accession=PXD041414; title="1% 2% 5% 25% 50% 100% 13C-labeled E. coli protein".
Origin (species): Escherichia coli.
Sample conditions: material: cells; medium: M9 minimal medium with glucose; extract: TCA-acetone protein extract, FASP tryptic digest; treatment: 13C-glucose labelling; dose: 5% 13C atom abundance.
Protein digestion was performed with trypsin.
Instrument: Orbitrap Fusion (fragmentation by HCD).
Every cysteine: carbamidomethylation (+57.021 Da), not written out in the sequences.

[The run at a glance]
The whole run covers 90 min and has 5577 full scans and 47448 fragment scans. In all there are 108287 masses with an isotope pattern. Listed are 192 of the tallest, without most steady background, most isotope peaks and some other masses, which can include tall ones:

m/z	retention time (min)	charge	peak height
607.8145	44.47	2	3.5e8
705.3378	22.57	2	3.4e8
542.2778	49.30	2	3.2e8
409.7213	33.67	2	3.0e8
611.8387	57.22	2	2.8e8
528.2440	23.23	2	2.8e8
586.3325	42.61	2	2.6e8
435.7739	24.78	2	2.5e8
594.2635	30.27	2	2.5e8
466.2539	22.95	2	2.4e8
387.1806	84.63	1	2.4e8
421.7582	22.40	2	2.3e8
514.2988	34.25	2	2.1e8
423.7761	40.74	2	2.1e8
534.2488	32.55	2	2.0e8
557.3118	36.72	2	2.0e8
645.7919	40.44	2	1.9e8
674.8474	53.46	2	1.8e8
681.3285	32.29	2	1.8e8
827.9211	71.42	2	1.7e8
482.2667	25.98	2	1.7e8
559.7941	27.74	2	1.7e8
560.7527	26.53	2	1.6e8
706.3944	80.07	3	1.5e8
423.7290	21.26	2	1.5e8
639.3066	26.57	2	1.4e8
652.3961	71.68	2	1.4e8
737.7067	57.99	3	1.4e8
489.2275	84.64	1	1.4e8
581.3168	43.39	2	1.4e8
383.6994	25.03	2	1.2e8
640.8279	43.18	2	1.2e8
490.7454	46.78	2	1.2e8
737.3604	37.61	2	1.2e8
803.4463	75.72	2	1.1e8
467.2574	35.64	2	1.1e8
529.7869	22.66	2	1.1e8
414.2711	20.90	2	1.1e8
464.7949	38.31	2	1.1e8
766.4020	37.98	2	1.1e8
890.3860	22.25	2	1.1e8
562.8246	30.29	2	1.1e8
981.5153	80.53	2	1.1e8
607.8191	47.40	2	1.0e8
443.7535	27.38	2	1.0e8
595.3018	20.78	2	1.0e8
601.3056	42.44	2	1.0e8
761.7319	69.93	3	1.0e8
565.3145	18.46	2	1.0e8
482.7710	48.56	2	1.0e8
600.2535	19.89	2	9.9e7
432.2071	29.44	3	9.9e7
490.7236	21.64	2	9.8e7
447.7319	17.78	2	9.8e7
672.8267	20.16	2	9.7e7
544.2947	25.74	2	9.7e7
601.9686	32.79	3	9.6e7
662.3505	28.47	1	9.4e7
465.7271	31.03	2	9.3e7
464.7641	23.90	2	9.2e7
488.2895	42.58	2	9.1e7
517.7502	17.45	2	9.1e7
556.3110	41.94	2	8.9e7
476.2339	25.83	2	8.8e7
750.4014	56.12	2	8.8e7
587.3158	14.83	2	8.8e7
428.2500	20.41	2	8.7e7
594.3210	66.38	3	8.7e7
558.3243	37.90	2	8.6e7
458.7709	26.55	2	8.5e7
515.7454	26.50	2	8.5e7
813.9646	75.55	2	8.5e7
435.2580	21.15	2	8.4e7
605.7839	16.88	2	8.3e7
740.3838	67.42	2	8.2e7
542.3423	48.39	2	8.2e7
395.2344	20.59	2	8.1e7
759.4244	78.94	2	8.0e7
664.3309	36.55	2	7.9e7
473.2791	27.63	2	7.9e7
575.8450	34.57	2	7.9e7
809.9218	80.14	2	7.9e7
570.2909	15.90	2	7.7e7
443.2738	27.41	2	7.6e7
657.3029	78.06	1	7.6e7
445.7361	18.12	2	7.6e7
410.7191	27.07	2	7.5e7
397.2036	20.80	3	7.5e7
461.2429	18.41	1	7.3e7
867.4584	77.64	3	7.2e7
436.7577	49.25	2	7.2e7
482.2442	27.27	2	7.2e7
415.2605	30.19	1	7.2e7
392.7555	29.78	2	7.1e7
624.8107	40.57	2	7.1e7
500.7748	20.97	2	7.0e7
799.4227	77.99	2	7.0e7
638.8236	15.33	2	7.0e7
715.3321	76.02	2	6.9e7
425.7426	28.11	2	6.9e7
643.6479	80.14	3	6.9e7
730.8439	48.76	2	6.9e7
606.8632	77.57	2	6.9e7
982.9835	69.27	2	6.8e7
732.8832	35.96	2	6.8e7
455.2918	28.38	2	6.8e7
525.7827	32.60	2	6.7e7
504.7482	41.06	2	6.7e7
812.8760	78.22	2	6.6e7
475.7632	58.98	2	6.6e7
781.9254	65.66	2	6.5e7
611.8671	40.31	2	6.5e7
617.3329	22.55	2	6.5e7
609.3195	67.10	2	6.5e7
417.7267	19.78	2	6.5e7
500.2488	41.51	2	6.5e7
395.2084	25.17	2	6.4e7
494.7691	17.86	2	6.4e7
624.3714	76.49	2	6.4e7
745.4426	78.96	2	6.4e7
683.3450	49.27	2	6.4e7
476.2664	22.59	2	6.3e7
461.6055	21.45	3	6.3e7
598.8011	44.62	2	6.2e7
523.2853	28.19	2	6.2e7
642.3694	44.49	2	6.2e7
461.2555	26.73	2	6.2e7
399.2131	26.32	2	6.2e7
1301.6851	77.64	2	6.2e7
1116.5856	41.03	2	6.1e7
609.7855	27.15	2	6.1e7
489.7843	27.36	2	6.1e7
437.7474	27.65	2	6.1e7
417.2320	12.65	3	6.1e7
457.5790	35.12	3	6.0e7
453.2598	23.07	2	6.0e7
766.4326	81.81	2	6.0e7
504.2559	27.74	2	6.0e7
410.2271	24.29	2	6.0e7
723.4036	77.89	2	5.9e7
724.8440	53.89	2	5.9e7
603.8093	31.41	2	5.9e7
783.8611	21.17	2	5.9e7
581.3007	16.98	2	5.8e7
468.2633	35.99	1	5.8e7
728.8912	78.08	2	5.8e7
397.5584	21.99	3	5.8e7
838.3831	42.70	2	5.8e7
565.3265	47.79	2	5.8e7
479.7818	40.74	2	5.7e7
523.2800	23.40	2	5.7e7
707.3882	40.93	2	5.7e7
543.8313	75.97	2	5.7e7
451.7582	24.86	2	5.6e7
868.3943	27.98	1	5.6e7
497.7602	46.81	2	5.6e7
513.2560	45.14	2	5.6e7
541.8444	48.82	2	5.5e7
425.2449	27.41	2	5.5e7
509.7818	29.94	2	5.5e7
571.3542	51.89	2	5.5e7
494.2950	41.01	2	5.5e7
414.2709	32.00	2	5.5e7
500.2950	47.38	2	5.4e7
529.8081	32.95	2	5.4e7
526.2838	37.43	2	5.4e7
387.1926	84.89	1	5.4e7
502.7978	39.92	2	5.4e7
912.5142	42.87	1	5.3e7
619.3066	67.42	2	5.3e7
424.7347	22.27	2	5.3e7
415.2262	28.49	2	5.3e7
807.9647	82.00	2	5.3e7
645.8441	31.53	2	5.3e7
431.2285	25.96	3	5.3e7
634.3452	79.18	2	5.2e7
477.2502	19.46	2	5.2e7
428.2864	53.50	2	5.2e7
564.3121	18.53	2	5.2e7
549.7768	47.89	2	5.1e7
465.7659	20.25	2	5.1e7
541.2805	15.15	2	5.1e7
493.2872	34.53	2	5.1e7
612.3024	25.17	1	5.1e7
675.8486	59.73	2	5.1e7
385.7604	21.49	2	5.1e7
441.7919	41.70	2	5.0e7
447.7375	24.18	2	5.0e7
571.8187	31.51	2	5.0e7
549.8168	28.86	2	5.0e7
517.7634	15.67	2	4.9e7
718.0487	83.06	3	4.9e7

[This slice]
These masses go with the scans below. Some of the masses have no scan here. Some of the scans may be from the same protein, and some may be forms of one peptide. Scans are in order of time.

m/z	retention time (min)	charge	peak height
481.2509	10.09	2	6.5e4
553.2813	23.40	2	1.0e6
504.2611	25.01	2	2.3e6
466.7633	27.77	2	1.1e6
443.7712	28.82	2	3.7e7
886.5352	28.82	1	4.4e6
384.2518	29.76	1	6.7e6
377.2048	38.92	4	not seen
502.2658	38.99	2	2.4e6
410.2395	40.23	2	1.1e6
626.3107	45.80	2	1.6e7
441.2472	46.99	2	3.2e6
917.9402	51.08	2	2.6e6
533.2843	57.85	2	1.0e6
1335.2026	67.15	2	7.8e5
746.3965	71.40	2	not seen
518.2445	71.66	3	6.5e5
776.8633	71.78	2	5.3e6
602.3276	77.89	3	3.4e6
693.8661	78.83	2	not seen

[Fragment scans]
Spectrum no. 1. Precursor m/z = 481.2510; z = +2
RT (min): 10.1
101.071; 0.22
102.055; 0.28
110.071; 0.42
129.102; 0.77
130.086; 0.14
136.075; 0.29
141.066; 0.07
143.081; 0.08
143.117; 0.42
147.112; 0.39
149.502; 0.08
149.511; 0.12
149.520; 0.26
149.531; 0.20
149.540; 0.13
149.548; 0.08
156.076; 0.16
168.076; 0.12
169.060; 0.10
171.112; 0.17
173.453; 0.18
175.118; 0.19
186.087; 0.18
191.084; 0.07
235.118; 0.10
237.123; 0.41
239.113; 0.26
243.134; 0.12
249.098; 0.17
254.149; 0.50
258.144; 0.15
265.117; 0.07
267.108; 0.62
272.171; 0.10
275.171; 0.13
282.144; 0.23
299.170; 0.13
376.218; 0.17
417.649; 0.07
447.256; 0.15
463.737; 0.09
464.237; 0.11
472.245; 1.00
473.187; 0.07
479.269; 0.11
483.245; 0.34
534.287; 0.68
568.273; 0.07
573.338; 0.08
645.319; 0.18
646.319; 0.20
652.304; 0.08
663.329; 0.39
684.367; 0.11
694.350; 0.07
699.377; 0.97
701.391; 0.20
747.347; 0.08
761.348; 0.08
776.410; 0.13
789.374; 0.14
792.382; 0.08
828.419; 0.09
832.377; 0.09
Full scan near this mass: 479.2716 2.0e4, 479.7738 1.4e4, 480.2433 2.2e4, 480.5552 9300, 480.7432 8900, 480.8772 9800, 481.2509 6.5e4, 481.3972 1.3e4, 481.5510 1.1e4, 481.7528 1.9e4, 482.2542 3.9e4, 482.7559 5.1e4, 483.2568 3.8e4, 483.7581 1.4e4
Likeliest peptide: QGIESATQK (confidence 99%)
Source protein: Nucleotide-binding protein YajQ (yajQ, P0A8E9)
Interpreted peaks:
ion	m/z
prec-18^2+	472.245
y1-18	129.102
y5	534.287
y6	663.329
y1	147.112
E immonium	102.055
b3-17	282.144
a1	101.071
b2	186.087
y6-18	645.319
y3	376.218
y2-17	258.144
y4	447.256
y1-17	130.086
b3	299.170
y2	275.171
y7	776.410
b2-18	168.076
b2-17	169.060
b6-18	568.273

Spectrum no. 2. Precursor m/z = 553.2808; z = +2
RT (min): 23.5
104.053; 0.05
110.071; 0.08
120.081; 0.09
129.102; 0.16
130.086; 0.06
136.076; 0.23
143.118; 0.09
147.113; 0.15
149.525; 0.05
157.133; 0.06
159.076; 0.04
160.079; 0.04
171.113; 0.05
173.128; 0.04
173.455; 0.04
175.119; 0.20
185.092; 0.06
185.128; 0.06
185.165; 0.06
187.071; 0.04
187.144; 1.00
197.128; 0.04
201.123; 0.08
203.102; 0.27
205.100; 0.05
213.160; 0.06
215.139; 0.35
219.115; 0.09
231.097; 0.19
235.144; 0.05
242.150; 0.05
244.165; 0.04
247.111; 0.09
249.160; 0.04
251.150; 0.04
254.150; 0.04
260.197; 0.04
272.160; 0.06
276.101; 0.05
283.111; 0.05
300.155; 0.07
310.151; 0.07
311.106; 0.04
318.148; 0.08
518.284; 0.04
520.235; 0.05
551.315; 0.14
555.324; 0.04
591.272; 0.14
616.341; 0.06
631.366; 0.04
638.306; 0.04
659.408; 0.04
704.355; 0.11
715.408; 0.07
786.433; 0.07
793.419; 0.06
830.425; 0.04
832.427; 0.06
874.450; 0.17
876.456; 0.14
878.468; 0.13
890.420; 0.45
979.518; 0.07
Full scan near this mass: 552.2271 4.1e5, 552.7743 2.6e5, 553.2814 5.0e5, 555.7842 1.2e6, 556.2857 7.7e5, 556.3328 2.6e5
Likeliest peptide: TENELEEIK at M+1 (confidence 70%)
Source protein: Transcription-repair-coupling factor (mfd, P30958), if the peptide is right
Interpreted peaks:
ion	m/z
a2	203.102
b2	231.097
y7	874.450
y1-18	129.102
y1	147.113
y1-17	130.086
y2	260.197
y5	631.366
y4	518.284

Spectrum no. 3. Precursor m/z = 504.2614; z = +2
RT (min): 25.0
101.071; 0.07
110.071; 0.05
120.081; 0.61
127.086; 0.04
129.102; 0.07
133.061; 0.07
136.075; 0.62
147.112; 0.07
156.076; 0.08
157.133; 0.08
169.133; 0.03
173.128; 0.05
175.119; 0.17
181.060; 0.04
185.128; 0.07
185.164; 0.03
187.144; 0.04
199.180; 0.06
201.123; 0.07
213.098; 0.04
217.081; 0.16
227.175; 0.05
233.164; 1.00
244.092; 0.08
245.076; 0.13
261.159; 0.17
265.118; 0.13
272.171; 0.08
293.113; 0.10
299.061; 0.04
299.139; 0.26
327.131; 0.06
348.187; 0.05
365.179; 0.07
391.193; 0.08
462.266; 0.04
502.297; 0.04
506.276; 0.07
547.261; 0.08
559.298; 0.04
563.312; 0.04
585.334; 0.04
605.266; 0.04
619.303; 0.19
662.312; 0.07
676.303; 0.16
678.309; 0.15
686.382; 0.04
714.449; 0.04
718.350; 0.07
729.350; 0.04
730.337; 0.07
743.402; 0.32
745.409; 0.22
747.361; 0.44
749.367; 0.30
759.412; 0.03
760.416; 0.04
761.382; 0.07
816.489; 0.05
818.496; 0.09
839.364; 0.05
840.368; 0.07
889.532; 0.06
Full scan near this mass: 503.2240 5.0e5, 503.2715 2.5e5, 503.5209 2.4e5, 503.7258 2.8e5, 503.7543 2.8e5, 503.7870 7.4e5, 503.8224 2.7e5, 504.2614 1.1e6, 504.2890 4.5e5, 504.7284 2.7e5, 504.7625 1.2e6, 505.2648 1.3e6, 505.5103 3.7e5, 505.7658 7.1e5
Likeliest peptide: FIQDLSER (confidence 95%)
Source protein: Transcription-repair-coupling factor (mfd, P30958)
Interpreted peaks:
ion	m/z
a2	233.164
F immonium	120.081
y6	747.361
y5	619.303
b2	261.159
y1	175.119
y3	391.193
y6-18^2+	365.179
y6-17	730.337
Q immonium	101.071
y6-18	729.350

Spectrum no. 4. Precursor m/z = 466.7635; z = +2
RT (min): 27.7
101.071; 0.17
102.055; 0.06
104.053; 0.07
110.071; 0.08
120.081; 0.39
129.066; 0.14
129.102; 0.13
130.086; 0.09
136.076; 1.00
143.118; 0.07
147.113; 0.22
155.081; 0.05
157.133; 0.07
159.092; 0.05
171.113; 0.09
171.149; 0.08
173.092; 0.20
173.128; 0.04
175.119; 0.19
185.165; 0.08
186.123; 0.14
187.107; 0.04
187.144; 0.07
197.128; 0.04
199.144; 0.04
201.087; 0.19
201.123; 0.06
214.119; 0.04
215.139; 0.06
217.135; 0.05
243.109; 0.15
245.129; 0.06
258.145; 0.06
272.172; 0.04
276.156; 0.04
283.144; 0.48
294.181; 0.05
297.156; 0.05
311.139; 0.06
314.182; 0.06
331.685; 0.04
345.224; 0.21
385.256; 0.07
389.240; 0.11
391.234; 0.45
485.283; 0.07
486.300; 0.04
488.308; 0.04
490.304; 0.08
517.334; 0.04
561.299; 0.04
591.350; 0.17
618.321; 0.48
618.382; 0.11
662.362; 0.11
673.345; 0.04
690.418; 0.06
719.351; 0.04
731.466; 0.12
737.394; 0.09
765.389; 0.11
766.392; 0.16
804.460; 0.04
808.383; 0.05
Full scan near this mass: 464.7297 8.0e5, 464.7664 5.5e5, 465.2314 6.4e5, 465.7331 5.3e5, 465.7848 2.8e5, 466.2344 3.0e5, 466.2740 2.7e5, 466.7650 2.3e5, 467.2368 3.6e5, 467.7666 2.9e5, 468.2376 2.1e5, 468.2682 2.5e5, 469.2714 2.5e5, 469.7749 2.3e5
Likeliest peptide: GANVTVPFK (confidence 99%)
Source protein: Shikimate dehydrogenase (NADP(+)) (aroE, Q8X8F9)
Interpreted peaks:
ion	m/z
y3	391.234
F immonium	120.081
y1	147.113
y5	591.350
a2	101.071
b3	243.109
b2	129.066
y1-18	129.102
y1-17	130.086
y4	490.304
y6	690.418
y2	294.181
y7	804.460

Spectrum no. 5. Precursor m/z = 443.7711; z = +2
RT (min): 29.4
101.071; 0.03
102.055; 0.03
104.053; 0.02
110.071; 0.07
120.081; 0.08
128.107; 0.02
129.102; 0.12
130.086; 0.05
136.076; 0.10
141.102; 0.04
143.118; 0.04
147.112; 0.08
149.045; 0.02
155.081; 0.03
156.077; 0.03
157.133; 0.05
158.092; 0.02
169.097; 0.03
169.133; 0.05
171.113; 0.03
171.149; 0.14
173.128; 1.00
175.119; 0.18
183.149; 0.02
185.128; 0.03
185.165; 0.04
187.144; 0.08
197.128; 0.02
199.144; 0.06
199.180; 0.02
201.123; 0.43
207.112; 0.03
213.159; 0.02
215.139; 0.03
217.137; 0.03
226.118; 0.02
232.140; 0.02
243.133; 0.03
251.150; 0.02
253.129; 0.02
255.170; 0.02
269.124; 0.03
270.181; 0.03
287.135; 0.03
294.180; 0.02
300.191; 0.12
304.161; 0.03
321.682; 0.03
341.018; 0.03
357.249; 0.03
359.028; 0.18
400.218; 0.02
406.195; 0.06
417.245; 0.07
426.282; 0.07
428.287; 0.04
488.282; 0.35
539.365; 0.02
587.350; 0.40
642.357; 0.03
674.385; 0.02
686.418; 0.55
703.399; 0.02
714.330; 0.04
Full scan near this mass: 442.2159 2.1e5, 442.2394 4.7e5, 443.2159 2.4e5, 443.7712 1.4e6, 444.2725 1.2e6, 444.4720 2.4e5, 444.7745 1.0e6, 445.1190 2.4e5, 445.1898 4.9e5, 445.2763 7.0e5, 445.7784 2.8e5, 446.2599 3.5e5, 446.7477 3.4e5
Likeliest peptide: SIVVAIER (confidence 99%)
Source protein: Small ribosomal subunit protein uS17 (rpsQ, P0AG65)
Interpreted peaks:
ion	m/z
a2	173.128
y6	686.418
b2	201.123
y5	587.350
y4	488.282
y1	175.119
int(VV-28)	171.149
b3	300.191
y3	417.245
int(VV)	199.144
int(AI-28)	157.133
int(IV-28)	185.165
int(VA-28)	143.118
int(VA)	171.113
int(AI)	185.128
y2	304.161
int(IE-28)	215.139
int(IE)	243.133
y2-17	287.135
int(VVA)	270.181
E immonium	102.055
int(IV)	213.159
y3-17	400.218
y1-17	158.092
y5^2+	294.180

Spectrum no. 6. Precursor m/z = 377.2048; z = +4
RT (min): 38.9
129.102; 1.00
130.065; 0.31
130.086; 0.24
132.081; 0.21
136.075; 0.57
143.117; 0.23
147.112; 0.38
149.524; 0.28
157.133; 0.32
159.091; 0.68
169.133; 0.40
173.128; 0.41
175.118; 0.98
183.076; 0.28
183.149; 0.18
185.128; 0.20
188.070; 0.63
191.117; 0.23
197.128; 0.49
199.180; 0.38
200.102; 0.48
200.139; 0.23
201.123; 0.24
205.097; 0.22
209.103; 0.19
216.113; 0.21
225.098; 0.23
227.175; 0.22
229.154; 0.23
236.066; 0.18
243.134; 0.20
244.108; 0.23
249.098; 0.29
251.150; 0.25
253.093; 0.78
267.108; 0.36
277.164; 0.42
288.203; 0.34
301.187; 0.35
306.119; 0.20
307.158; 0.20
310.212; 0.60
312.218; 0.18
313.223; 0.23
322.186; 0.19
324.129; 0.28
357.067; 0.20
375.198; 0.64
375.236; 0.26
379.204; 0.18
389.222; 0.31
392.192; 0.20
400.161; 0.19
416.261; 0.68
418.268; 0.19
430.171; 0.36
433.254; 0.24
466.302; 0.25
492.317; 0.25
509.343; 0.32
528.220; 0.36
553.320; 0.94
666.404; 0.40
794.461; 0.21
Likeliest peptide: ADHFGLAQLHQLR (confidence 99%)
Source protein: Transcription-repair-coupling factor (mfd, P30958)
Interpreted peaks:
ion	m/z
y1	175.118
y4	553.320
y3	416.261
y4^2+	277.164
y5	666.404
b5	528.220
y2	288.203
y6-17^2+	389.222
b3	324.129
y7^2+	433.254
y6	794.461
b3-18	306.119
int(DHF)	400.161

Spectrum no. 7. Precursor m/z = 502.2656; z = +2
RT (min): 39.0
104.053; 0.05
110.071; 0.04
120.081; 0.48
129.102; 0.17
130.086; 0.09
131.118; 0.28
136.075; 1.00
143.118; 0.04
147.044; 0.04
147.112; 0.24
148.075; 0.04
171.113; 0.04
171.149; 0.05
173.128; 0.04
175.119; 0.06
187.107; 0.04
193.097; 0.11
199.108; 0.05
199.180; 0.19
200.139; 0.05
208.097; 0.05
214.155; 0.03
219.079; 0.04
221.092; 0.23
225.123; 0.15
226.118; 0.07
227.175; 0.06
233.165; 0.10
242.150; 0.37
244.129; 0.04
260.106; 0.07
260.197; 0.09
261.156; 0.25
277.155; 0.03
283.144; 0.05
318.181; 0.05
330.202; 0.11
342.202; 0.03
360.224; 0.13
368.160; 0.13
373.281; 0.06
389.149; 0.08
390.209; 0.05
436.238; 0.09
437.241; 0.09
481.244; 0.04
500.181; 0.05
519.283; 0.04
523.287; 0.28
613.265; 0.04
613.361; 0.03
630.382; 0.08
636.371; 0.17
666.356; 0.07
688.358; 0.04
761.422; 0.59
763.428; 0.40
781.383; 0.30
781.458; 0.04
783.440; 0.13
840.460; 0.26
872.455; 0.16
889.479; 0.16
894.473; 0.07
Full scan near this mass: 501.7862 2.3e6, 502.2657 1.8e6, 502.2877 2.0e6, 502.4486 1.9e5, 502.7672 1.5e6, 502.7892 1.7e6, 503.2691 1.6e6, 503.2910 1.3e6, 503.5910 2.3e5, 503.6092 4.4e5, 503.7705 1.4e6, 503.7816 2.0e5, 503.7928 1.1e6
Likeliest peptide: YGFIYVNK (confidence 99%)
Source protein: 6-phospho-beta-glucosidase BglA (bglA, Q46829)
Interpreted peaks:
ion	m/z
Y immonium	136.075
F immonium	120.081
y4	523.287
y7	840.460
y2	261.156
y1	147.112
b2	221.092
y5	636.371
y1-18	129.102
y6	783.440
y3	360.224
b3	368.160
a2	193.097
y1-17	130.086
int(GFI)	318.181
y2-17	244.129
b4	481.244
int(IY)	277.155
Probable second peptide in the scan: IQMQELIK (2+), giving b2 242.150, y2 260.197, y3 373.281, y5 630.382, y6 761.422, y7 889.479

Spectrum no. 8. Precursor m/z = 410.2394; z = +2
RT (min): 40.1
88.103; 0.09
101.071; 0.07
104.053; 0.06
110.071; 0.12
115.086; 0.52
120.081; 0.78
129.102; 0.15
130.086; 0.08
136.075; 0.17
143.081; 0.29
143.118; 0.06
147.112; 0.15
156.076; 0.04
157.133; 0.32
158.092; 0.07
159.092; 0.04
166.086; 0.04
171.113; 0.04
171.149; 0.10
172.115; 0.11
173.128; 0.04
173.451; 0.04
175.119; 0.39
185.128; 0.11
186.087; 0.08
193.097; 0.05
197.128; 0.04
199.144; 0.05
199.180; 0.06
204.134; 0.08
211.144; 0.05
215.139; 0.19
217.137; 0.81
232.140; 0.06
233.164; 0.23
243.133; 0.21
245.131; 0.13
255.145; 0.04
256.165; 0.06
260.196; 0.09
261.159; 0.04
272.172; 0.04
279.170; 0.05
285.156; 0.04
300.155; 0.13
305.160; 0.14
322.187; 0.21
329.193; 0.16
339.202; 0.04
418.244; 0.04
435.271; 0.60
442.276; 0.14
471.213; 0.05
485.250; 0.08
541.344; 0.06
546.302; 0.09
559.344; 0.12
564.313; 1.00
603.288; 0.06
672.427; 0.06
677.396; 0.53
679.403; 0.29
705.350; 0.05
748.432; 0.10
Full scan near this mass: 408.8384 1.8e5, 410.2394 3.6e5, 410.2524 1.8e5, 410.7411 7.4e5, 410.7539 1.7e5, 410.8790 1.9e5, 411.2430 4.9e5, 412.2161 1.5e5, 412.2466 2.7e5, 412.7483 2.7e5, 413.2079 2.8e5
Likeliest peptide: AAIELFR (confidence 99%)
Source protein: Transcription-repair-coupling factor (mfd, P30958)
Interpreted peaks:
ion	m/z
y4	564.313
F immonium	120.081
y3	435.271
y5	677.396
a2	115.086
y1	175.119
int(AI-28)	157.133
b2	143.081
int(LF-28)	233.164
y2	322.187
int(IE)	243.133
int(IE-28)	215.139
y2-17	305.160
int(AI)	185.128
y6	748.432
y4-18	546.302
y1-17	158.092
b3	256.165
y5^2+	339.202
y3-17	418.244
int(LF)	261.159

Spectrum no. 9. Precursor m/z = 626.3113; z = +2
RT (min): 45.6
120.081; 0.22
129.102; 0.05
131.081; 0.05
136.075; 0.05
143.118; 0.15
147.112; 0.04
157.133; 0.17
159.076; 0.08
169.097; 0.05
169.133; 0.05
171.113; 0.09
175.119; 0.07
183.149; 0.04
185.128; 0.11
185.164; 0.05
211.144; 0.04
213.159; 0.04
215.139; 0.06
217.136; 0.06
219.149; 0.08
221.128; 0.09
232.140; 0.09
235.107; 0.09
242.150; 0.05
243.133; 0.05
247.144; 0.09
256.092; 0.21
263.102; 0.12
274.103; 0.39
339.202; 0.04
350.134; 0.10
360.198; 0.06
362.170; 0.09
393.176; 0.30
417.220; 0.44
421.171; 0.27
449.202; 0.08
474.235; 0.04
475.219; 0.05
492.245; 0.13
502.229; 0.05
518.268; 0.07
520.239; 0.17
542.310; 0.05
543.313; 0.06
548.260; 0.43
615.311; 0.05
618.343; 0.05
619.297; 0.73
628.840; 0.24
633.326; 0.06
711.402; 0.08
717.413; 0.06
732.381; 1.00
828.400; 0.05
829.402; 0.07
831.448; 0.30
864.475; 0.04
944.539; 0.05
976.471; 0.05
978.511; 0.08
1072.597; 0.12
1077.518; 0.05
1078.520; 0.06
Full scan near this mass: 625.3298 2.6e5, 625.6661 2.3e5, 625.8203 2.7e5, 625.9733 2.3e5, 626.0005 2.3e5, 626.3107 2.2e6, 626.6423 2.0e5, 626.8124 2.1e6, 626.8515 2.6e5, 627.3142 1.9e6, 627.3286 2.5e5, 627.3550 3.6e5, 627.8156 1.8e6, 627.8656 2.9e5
Likeliest peptide: ASDFVLAMGQGR (confidence 99%)
Source protein: Trigger factor (tig, P0A851)
Interpreted peaks:
ion	m/z
y7	732.381
y6	619.297
y4	417.220
y5	548.260
b3	274.103
a4	393.176
y8	831.448
b4	421.171
F immonium	120.081
b3-18	256.092
b5	520.239
int(LA-28)	157.133
a5	492.245
int(DF)	263.102
int(LA)	185.128
int(SDF)	350.134
int(DFV)	362.170
int(DF-28)	235.107
int(FV)	247.144
y2	232.140
int(FV-28)	219.149
y9	978.511
int(SDFV)	449.202
b2	159.076
y1	175.119
b6	633.326
y3	360.198
b5-18	502.229
a2	131.081
b6-18	615.311
int(VL-28)	185.164
int(VL)	213.159

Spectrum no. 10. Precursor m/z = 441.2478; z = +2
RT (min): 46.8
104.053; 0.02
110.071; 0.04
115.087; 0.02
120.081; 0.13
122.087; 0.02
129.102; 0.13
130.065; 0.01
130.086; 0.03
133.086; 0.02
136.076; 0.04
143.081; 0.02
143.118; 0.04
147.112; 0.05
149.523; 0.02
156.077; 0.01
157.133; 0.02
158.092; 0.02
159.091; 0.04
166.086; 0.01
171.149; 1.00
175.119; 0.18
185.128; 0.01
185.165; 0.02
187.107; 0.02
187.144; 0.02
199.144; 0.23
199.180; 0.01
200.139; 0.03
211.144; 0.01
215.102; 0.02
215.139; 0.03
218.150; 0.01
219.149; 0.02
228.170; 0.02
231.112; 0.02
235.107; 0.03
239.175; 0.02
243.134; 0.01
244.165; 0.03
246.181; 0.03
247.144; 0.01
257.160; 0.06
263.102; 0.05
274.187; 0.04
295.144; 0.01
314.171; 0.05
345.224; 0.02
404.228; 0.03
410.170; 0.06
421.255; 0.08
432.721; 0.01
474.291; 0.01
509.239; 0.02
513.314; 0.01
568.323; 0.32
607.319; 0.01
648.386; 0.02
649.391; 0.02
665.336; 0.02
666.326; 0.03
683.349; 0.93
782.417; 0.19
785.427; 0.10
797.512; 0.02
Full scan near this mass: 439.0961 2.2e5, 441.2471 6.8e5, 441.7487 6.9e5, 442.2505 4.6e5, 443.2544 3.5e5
Likeliest peptide: VVDFFVR (confidence 99%)
Source protein: 6-phospho-beta-glucosidase BglA (bglA, Q46829)
Interpreted peaks:
ion	m/z
a2	171.149
y5	683.349
y4	568.323
b2	199.144
y6	782.417
y1	175.119
F immonium	120.081
y3	421.255
int(DFF)	410.170
y2-17	257.160
b3	314.171
int(DF)	263.102
y2	274.187
int(DF-28)	235.107
y3-17	404.228
y5-17	666.326
int(VD-28)	187.107
y1-17	158.092
int(VD)	215.102
int(FV-28)	219.149
y5-18	665.336
int(VDFF)	509.239
int(FF)	295.144
int(FV)	247.144

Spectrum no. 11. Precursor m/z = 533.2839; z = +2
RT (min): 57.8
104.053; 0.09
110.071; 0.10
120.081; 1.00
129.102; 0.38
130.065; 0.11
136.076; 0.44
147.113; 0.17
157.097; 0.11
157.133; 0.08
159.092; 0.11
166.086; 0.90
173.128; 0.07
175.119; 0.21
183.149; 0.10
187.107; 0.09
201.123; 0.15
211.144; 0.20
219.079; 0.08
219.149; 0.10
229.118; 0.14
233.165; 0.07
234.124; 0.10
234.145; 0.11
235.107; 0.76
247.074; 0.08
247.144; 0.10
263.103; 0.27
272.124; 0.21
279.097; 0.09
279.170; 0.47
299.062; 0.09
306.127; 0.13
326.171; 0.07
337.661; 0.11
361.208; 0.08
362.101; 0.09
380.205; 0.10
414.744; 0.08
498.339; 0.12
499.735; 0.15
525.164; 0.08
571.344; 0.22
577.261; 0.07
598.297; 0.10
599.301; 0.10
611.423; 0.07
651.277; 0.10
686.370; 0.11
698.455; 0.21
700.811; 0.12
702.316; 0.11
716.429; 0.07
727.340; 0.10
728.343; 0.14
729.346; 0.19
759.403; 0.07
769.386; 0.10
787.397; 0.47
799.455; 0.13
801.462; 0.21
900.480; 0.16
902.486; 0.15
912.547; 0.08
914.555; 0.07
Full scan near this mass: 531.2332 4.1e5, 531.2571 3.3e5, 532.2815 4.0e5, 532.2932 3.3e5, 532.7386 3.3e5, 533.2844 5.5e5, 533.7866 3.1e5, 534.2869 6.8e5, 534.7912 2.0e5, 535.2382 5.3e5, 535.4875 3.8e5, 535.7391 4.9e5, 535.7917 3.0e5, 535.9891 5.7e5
Likeliest peptide: FKDEGPILF (confidence 95%)
Source protein: D-cysteine desulfhydrase (dcyD, Q8XBC7)
Interpreted peaks:
ion	m/z
F immonium	120.081
y1	166.086
y2	279.170
b7	787.397
b8	900.480
b6^2+	337.661
b7-18	769.386
a7	759.403
b5	577.261

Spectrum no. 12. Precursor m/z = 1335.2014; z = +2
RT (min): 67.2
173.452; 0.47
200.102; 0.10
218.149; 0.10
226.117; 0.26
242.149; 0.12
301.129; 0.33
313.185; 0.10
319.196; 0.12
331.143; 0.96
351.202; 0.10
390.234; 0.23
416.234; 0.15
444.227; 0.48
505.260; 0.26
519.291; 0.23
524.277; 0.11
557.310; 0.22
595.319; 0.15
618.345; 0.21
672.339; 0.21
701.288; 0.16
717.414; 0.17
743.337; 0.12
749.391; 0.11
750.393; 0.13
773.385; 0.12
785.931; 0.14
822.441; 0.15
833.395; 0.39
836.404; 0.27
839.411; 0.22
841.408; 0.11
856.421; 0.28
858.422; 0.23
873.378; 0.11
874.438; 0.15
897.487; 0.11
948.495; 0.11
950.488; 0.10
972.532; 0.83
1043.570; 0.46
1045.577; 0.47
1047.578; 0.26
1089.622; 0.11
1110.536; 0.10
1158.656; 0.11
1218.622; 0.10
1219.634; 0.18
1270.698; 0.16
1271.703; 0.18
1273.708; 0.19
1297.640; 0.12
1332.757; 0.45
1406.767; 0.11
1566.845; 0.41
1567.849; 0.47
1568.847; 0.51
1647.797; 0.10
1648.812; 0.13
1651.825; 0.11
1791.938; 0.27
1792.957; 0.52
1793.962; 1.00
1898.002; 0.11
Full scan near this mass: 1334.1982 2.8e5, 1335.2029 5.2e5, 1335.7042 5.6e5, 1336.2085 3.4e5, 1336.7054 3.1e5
Likeliest peptide: none found

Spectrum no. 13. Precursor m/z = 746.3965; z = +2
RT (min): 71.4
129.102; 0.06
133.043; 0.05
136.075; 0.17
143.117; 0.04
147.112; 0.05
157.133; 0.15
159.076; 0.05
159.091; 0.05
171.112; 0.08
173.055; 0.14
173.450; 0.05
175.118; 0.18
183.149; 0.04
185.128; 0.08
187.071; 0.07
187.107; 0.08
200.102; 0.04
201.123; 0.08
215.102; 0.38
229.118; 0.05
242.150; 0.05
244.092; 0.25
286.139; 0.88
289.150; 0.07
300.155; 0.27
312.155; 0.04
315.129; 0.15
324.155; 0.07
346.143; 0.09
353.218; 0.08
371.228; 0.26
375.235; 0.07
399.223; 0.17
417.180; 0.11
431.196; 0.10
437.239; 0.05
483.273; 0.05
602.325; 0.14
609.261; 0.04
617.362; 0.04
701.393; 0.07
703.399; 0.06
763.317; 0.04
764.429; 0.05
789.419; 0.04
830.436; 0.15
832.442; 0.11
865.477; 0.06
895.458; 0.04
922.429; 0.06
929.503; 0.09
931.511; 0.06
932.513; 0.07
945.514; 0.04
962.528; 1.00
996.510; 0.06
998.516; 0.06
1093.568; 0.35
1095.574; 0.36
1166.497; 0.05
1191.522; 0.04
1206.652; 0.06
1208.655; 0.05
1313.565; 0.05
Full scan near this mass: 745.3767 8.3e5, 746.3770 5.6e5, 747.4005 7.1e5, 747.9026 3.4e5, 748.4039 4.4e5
Likeliest peptide: VDAIMPTFIETVR (confidence 99%)
Source protein: Esterase YpfH (ypfH, P76561)
Interpreted peaks:
ion	m/z
y8	962.528
b3	286.139
b2	215.102
y9	1093.568
int(DAI)	300.155
a4	371.228
y1	175.118
b4	399.223
int(AI-28)	157.133
int(DAIM)	431.196
int(AI)	185.128
int(TV)	201.123
a2	187.107
int(DA)	187.071
y3	375.235
y7	865.477
y10	1206.652
int(DA-28)	159.076
y6	764.429
y5	617.362

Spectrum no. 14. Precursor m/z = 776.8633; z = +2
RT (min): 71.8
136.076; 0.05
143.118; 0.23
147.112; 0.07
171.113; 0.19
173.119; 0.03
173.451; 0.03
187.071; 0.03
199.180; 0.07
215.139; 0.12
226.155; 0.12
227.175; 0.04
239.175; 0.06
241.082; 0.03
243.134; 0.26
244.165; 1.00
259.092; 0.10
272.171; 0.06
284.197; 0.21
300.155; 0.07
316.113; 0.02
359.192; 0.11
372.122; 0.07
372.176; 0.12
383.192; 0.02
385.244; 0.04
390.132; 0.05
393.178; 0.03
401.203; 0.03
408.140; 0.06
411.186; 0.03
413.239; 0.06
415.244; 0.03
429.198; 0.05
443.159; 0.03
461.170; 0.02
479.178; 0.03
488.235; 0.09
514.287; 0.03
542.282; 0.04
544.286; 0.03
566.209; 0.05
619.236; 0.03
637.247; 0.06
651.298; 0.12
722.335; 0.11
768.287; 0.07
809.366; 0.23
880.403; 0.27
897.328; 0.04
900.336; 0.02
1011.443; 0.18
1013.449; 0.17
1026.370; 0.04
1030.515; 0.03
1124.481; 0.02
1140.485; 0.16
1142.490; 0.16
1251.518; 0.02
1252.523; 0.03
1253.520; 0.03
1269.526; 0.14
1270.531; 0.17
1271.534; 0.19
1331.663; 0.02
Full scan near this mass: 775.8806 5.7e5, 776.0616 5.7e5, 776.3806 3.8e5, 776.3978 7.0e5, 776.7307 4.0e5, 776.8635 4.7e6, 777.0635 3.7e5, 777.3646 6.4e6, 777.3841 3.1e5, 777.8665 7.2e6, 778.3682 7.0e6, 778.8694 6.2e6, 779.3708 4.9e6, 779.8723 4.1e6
Likeliest peptide: GLIEEMASAYEDPK (confidence 99%)
Source protein: Trigger factor (tig, P0A851)
Interpreted peaks:
ion	m/z
y2	244.165
y8	880.403
int(IE)	243.134
y7	809.366
a2	143.118
b3	284.197
y11 2nd isotope	1271.534
b2	171.113
y9	1011.443
y11 isotope	1270.531
y10	1140.485
y11	1269.526
y5	651.298
int(IE-28)	215.139
y2-18	226.155
int(IEE)	372.176
y3	359.192
y6	722.335
int(EE)	259.092
y4	488.235
y1	147.112
int(LI-28)	199.180
int(EEM-18)	372.122
int(YED)	408.140
b4	413.239
Y immonium	136.076
int(EEM)	390.132
b5	542.282
int(LI)	227.175
a4	385.244
a5	514.287
y11-18 2nd isotope	1253.520
int(EE-18)	241.082
int(AYED)	479.178
int(ASAY)	393.178
y11-18 isotope	1252.523
int(EEMA)	461.170
y11-18	1251.518

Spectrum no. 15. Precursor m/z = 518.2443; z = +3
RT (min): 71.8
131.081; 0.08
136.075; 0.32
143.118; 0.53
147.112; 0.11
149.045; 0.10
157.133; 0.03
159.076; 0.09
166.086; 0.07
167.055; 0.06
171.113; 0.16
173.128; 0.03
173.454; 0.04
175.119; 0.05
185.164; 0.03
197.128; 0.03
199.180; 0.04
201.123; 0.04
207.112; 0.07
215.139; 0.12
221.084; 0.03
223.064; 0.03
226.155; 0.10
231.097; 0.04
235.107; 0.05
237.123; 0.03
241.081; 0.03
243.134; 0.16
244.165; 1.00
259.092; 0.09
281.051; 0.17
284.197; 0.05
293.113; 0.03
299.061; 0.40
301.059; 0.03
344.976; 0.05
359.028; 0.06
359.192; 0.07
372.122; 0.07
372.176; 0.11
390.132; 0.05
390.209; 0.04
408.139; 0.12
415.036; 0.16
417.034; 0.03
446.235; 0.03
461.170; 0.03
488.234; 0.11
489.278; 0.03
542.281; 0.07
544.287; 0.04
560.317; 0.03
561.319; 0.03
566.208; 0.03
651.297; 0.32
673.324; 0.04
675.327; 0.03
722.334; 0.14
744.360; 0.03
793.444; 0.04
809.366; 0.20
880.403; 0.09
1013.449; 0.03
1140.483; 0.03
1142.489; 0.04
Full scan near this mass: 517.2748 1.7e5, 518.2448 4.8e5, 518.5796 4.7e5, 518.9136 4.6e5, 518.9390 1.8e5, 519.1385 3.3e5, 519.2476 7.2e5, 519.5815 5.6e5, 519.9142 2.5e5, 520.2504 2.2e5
Same neutral mass as scan 14, at another charge and at about the same time. Shared peaks include that scan's y2, y3, y4, y5, y6, y7, y8 and y10.
Likeliest peptide: GLIEEMASAYEDPK (confidence 99%)
Source protein: Trigger factor (tig, P0A851)
Interpreted peaks:
ion	m/z
y2	244.165
a2	143.118
Y immonium	136.075
y5	651.297
y7	809.366
int(IE)	243.134
b2	171.113
y6	722.334
int(YED)	408.139
int(IE-28)	215.139
y4	488.234
int(IEE)	372.176
y1	147.112
y2-18	226.155
y8	880.403
int(AS)	159.076
int(EE)	259.092
int(AS-28)	131.081
int(AY-28)	207.112
b5	542.281
y3	359.192
int(EEM-18)	372.122
int(EEM)	390.132
int(AY)	235.107
b3	284.197
int(EE-28)	231.097
b6	673.324
y10	1140.483
int(YE)	293.113
int(EE-18)	241.081
b7	744.360
int(EEMA)	461.170

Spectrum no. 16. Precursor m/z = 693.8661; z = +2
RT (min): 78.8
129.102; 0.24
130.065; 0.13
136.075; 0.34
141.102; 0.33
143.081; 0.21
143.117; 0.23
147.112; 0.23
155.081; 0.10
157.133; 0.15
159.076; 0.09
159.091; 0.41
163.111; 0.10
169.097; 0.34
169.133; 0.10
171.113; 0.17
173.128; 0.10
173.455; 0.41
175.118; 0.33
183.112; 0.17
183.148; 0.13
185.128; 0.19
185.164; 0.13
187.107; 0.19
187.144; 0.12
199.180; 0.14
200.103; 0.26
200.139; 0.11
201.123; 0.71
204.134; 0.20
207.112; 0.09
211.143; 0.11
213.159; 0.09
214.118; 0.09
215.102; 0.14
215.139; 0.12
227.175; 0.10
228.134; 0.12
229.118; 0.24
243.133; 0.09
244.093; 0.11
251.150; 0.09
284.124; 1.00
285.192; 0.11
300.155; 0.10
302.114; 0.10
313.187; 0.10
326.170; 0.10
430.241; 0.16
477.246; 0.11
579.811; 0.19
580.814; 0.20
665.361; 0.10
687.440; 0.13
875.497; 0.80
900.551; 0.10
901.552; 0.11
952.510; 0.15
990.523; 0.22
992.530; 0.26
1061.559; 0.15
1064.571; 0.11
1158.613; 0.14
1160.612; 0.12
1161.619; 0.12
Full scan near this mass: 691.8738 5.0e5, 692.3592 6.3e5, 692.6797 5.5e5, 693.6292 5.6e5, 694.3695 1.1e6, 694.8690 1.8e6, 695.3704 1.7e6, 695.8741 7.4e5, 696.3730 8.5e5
Likeliest peptide: DLPADPLTLFER (confidence 99%)
Source protein: Pyridoxine/pyridoxamine 5'-phosphate oxidase (pdxH, Q8X647)
Interpreted peaks:
ion	m/z
int(PAD)	284.124
y7	875.497
a2	201.123
y1	175.118
b2	229.118
y8	990.523
y10^2+	579.811
y9	1061.559
y10	1158.613
b3	326.170
y5	665.361

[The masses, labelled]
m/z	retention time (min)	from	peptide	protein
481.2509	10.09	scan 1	QGIESATQK	yajQ
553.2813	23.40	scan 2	TENELEEIK at M+1 (uncertain)	mfd, if the peptide is right
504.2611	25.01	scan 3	FIQDLSER	mfd
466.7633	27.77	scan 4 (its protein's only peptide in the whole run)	GANVTVPFK	aroE (rests on one peptide)
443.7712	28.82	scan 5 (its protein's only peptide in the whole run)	SIVVAIER	rpsQ (rests on one peptide)
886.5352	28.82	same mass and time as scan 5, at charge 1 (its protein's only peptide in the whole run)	SIVVAIER	rpsQ (rests on one peptide)
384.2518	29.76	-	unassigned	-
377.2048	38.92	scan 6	ADHFGLAQLHQLR	mfd
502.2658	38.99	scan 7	YGFIYVNK	bglA
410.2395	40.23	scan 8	AAIELFR	mfd
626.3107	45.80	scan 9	ASDFVLAMGQGR	tig
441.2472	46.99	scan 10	VVDFFVR	bglA
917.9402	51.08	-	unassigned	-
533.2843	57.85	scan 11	FKDEGPILF	dcyD
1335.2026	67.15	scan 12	unassigned	-
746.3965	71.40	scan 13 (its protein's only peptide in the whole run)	VDAIMPTFIETVR	ypfH (rests on one peptide)
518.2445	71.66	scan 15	GLIEEMASAYEDPK	tig
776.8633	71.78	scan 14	GLIEEMASAYEDPK	tig
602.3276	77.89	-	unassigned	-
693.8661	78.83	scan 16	DLPADPLTLFER	pdxH

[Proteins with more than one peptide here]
- Scans 3, 6 and 8: 3 peptides of Transcription-repair-coupling factor (mfd, P30958). These scans cover residues 222-228, 888-900 and 1121-1128 of its 1148 residues. Scan 2 may belong here too.
- Scans 7 and 10: 2 peptides of 6-phospho-beta-glucosidase BglA (bglA, Q46829). These scans cover residues 153-159 and 442-449 of its 479 residues.
- Scans 9, 14 and 15: 2 peptides of Trigger factor (tig, P0A851). These scans cover residues 182-193 and 369-382 of its 432 residues.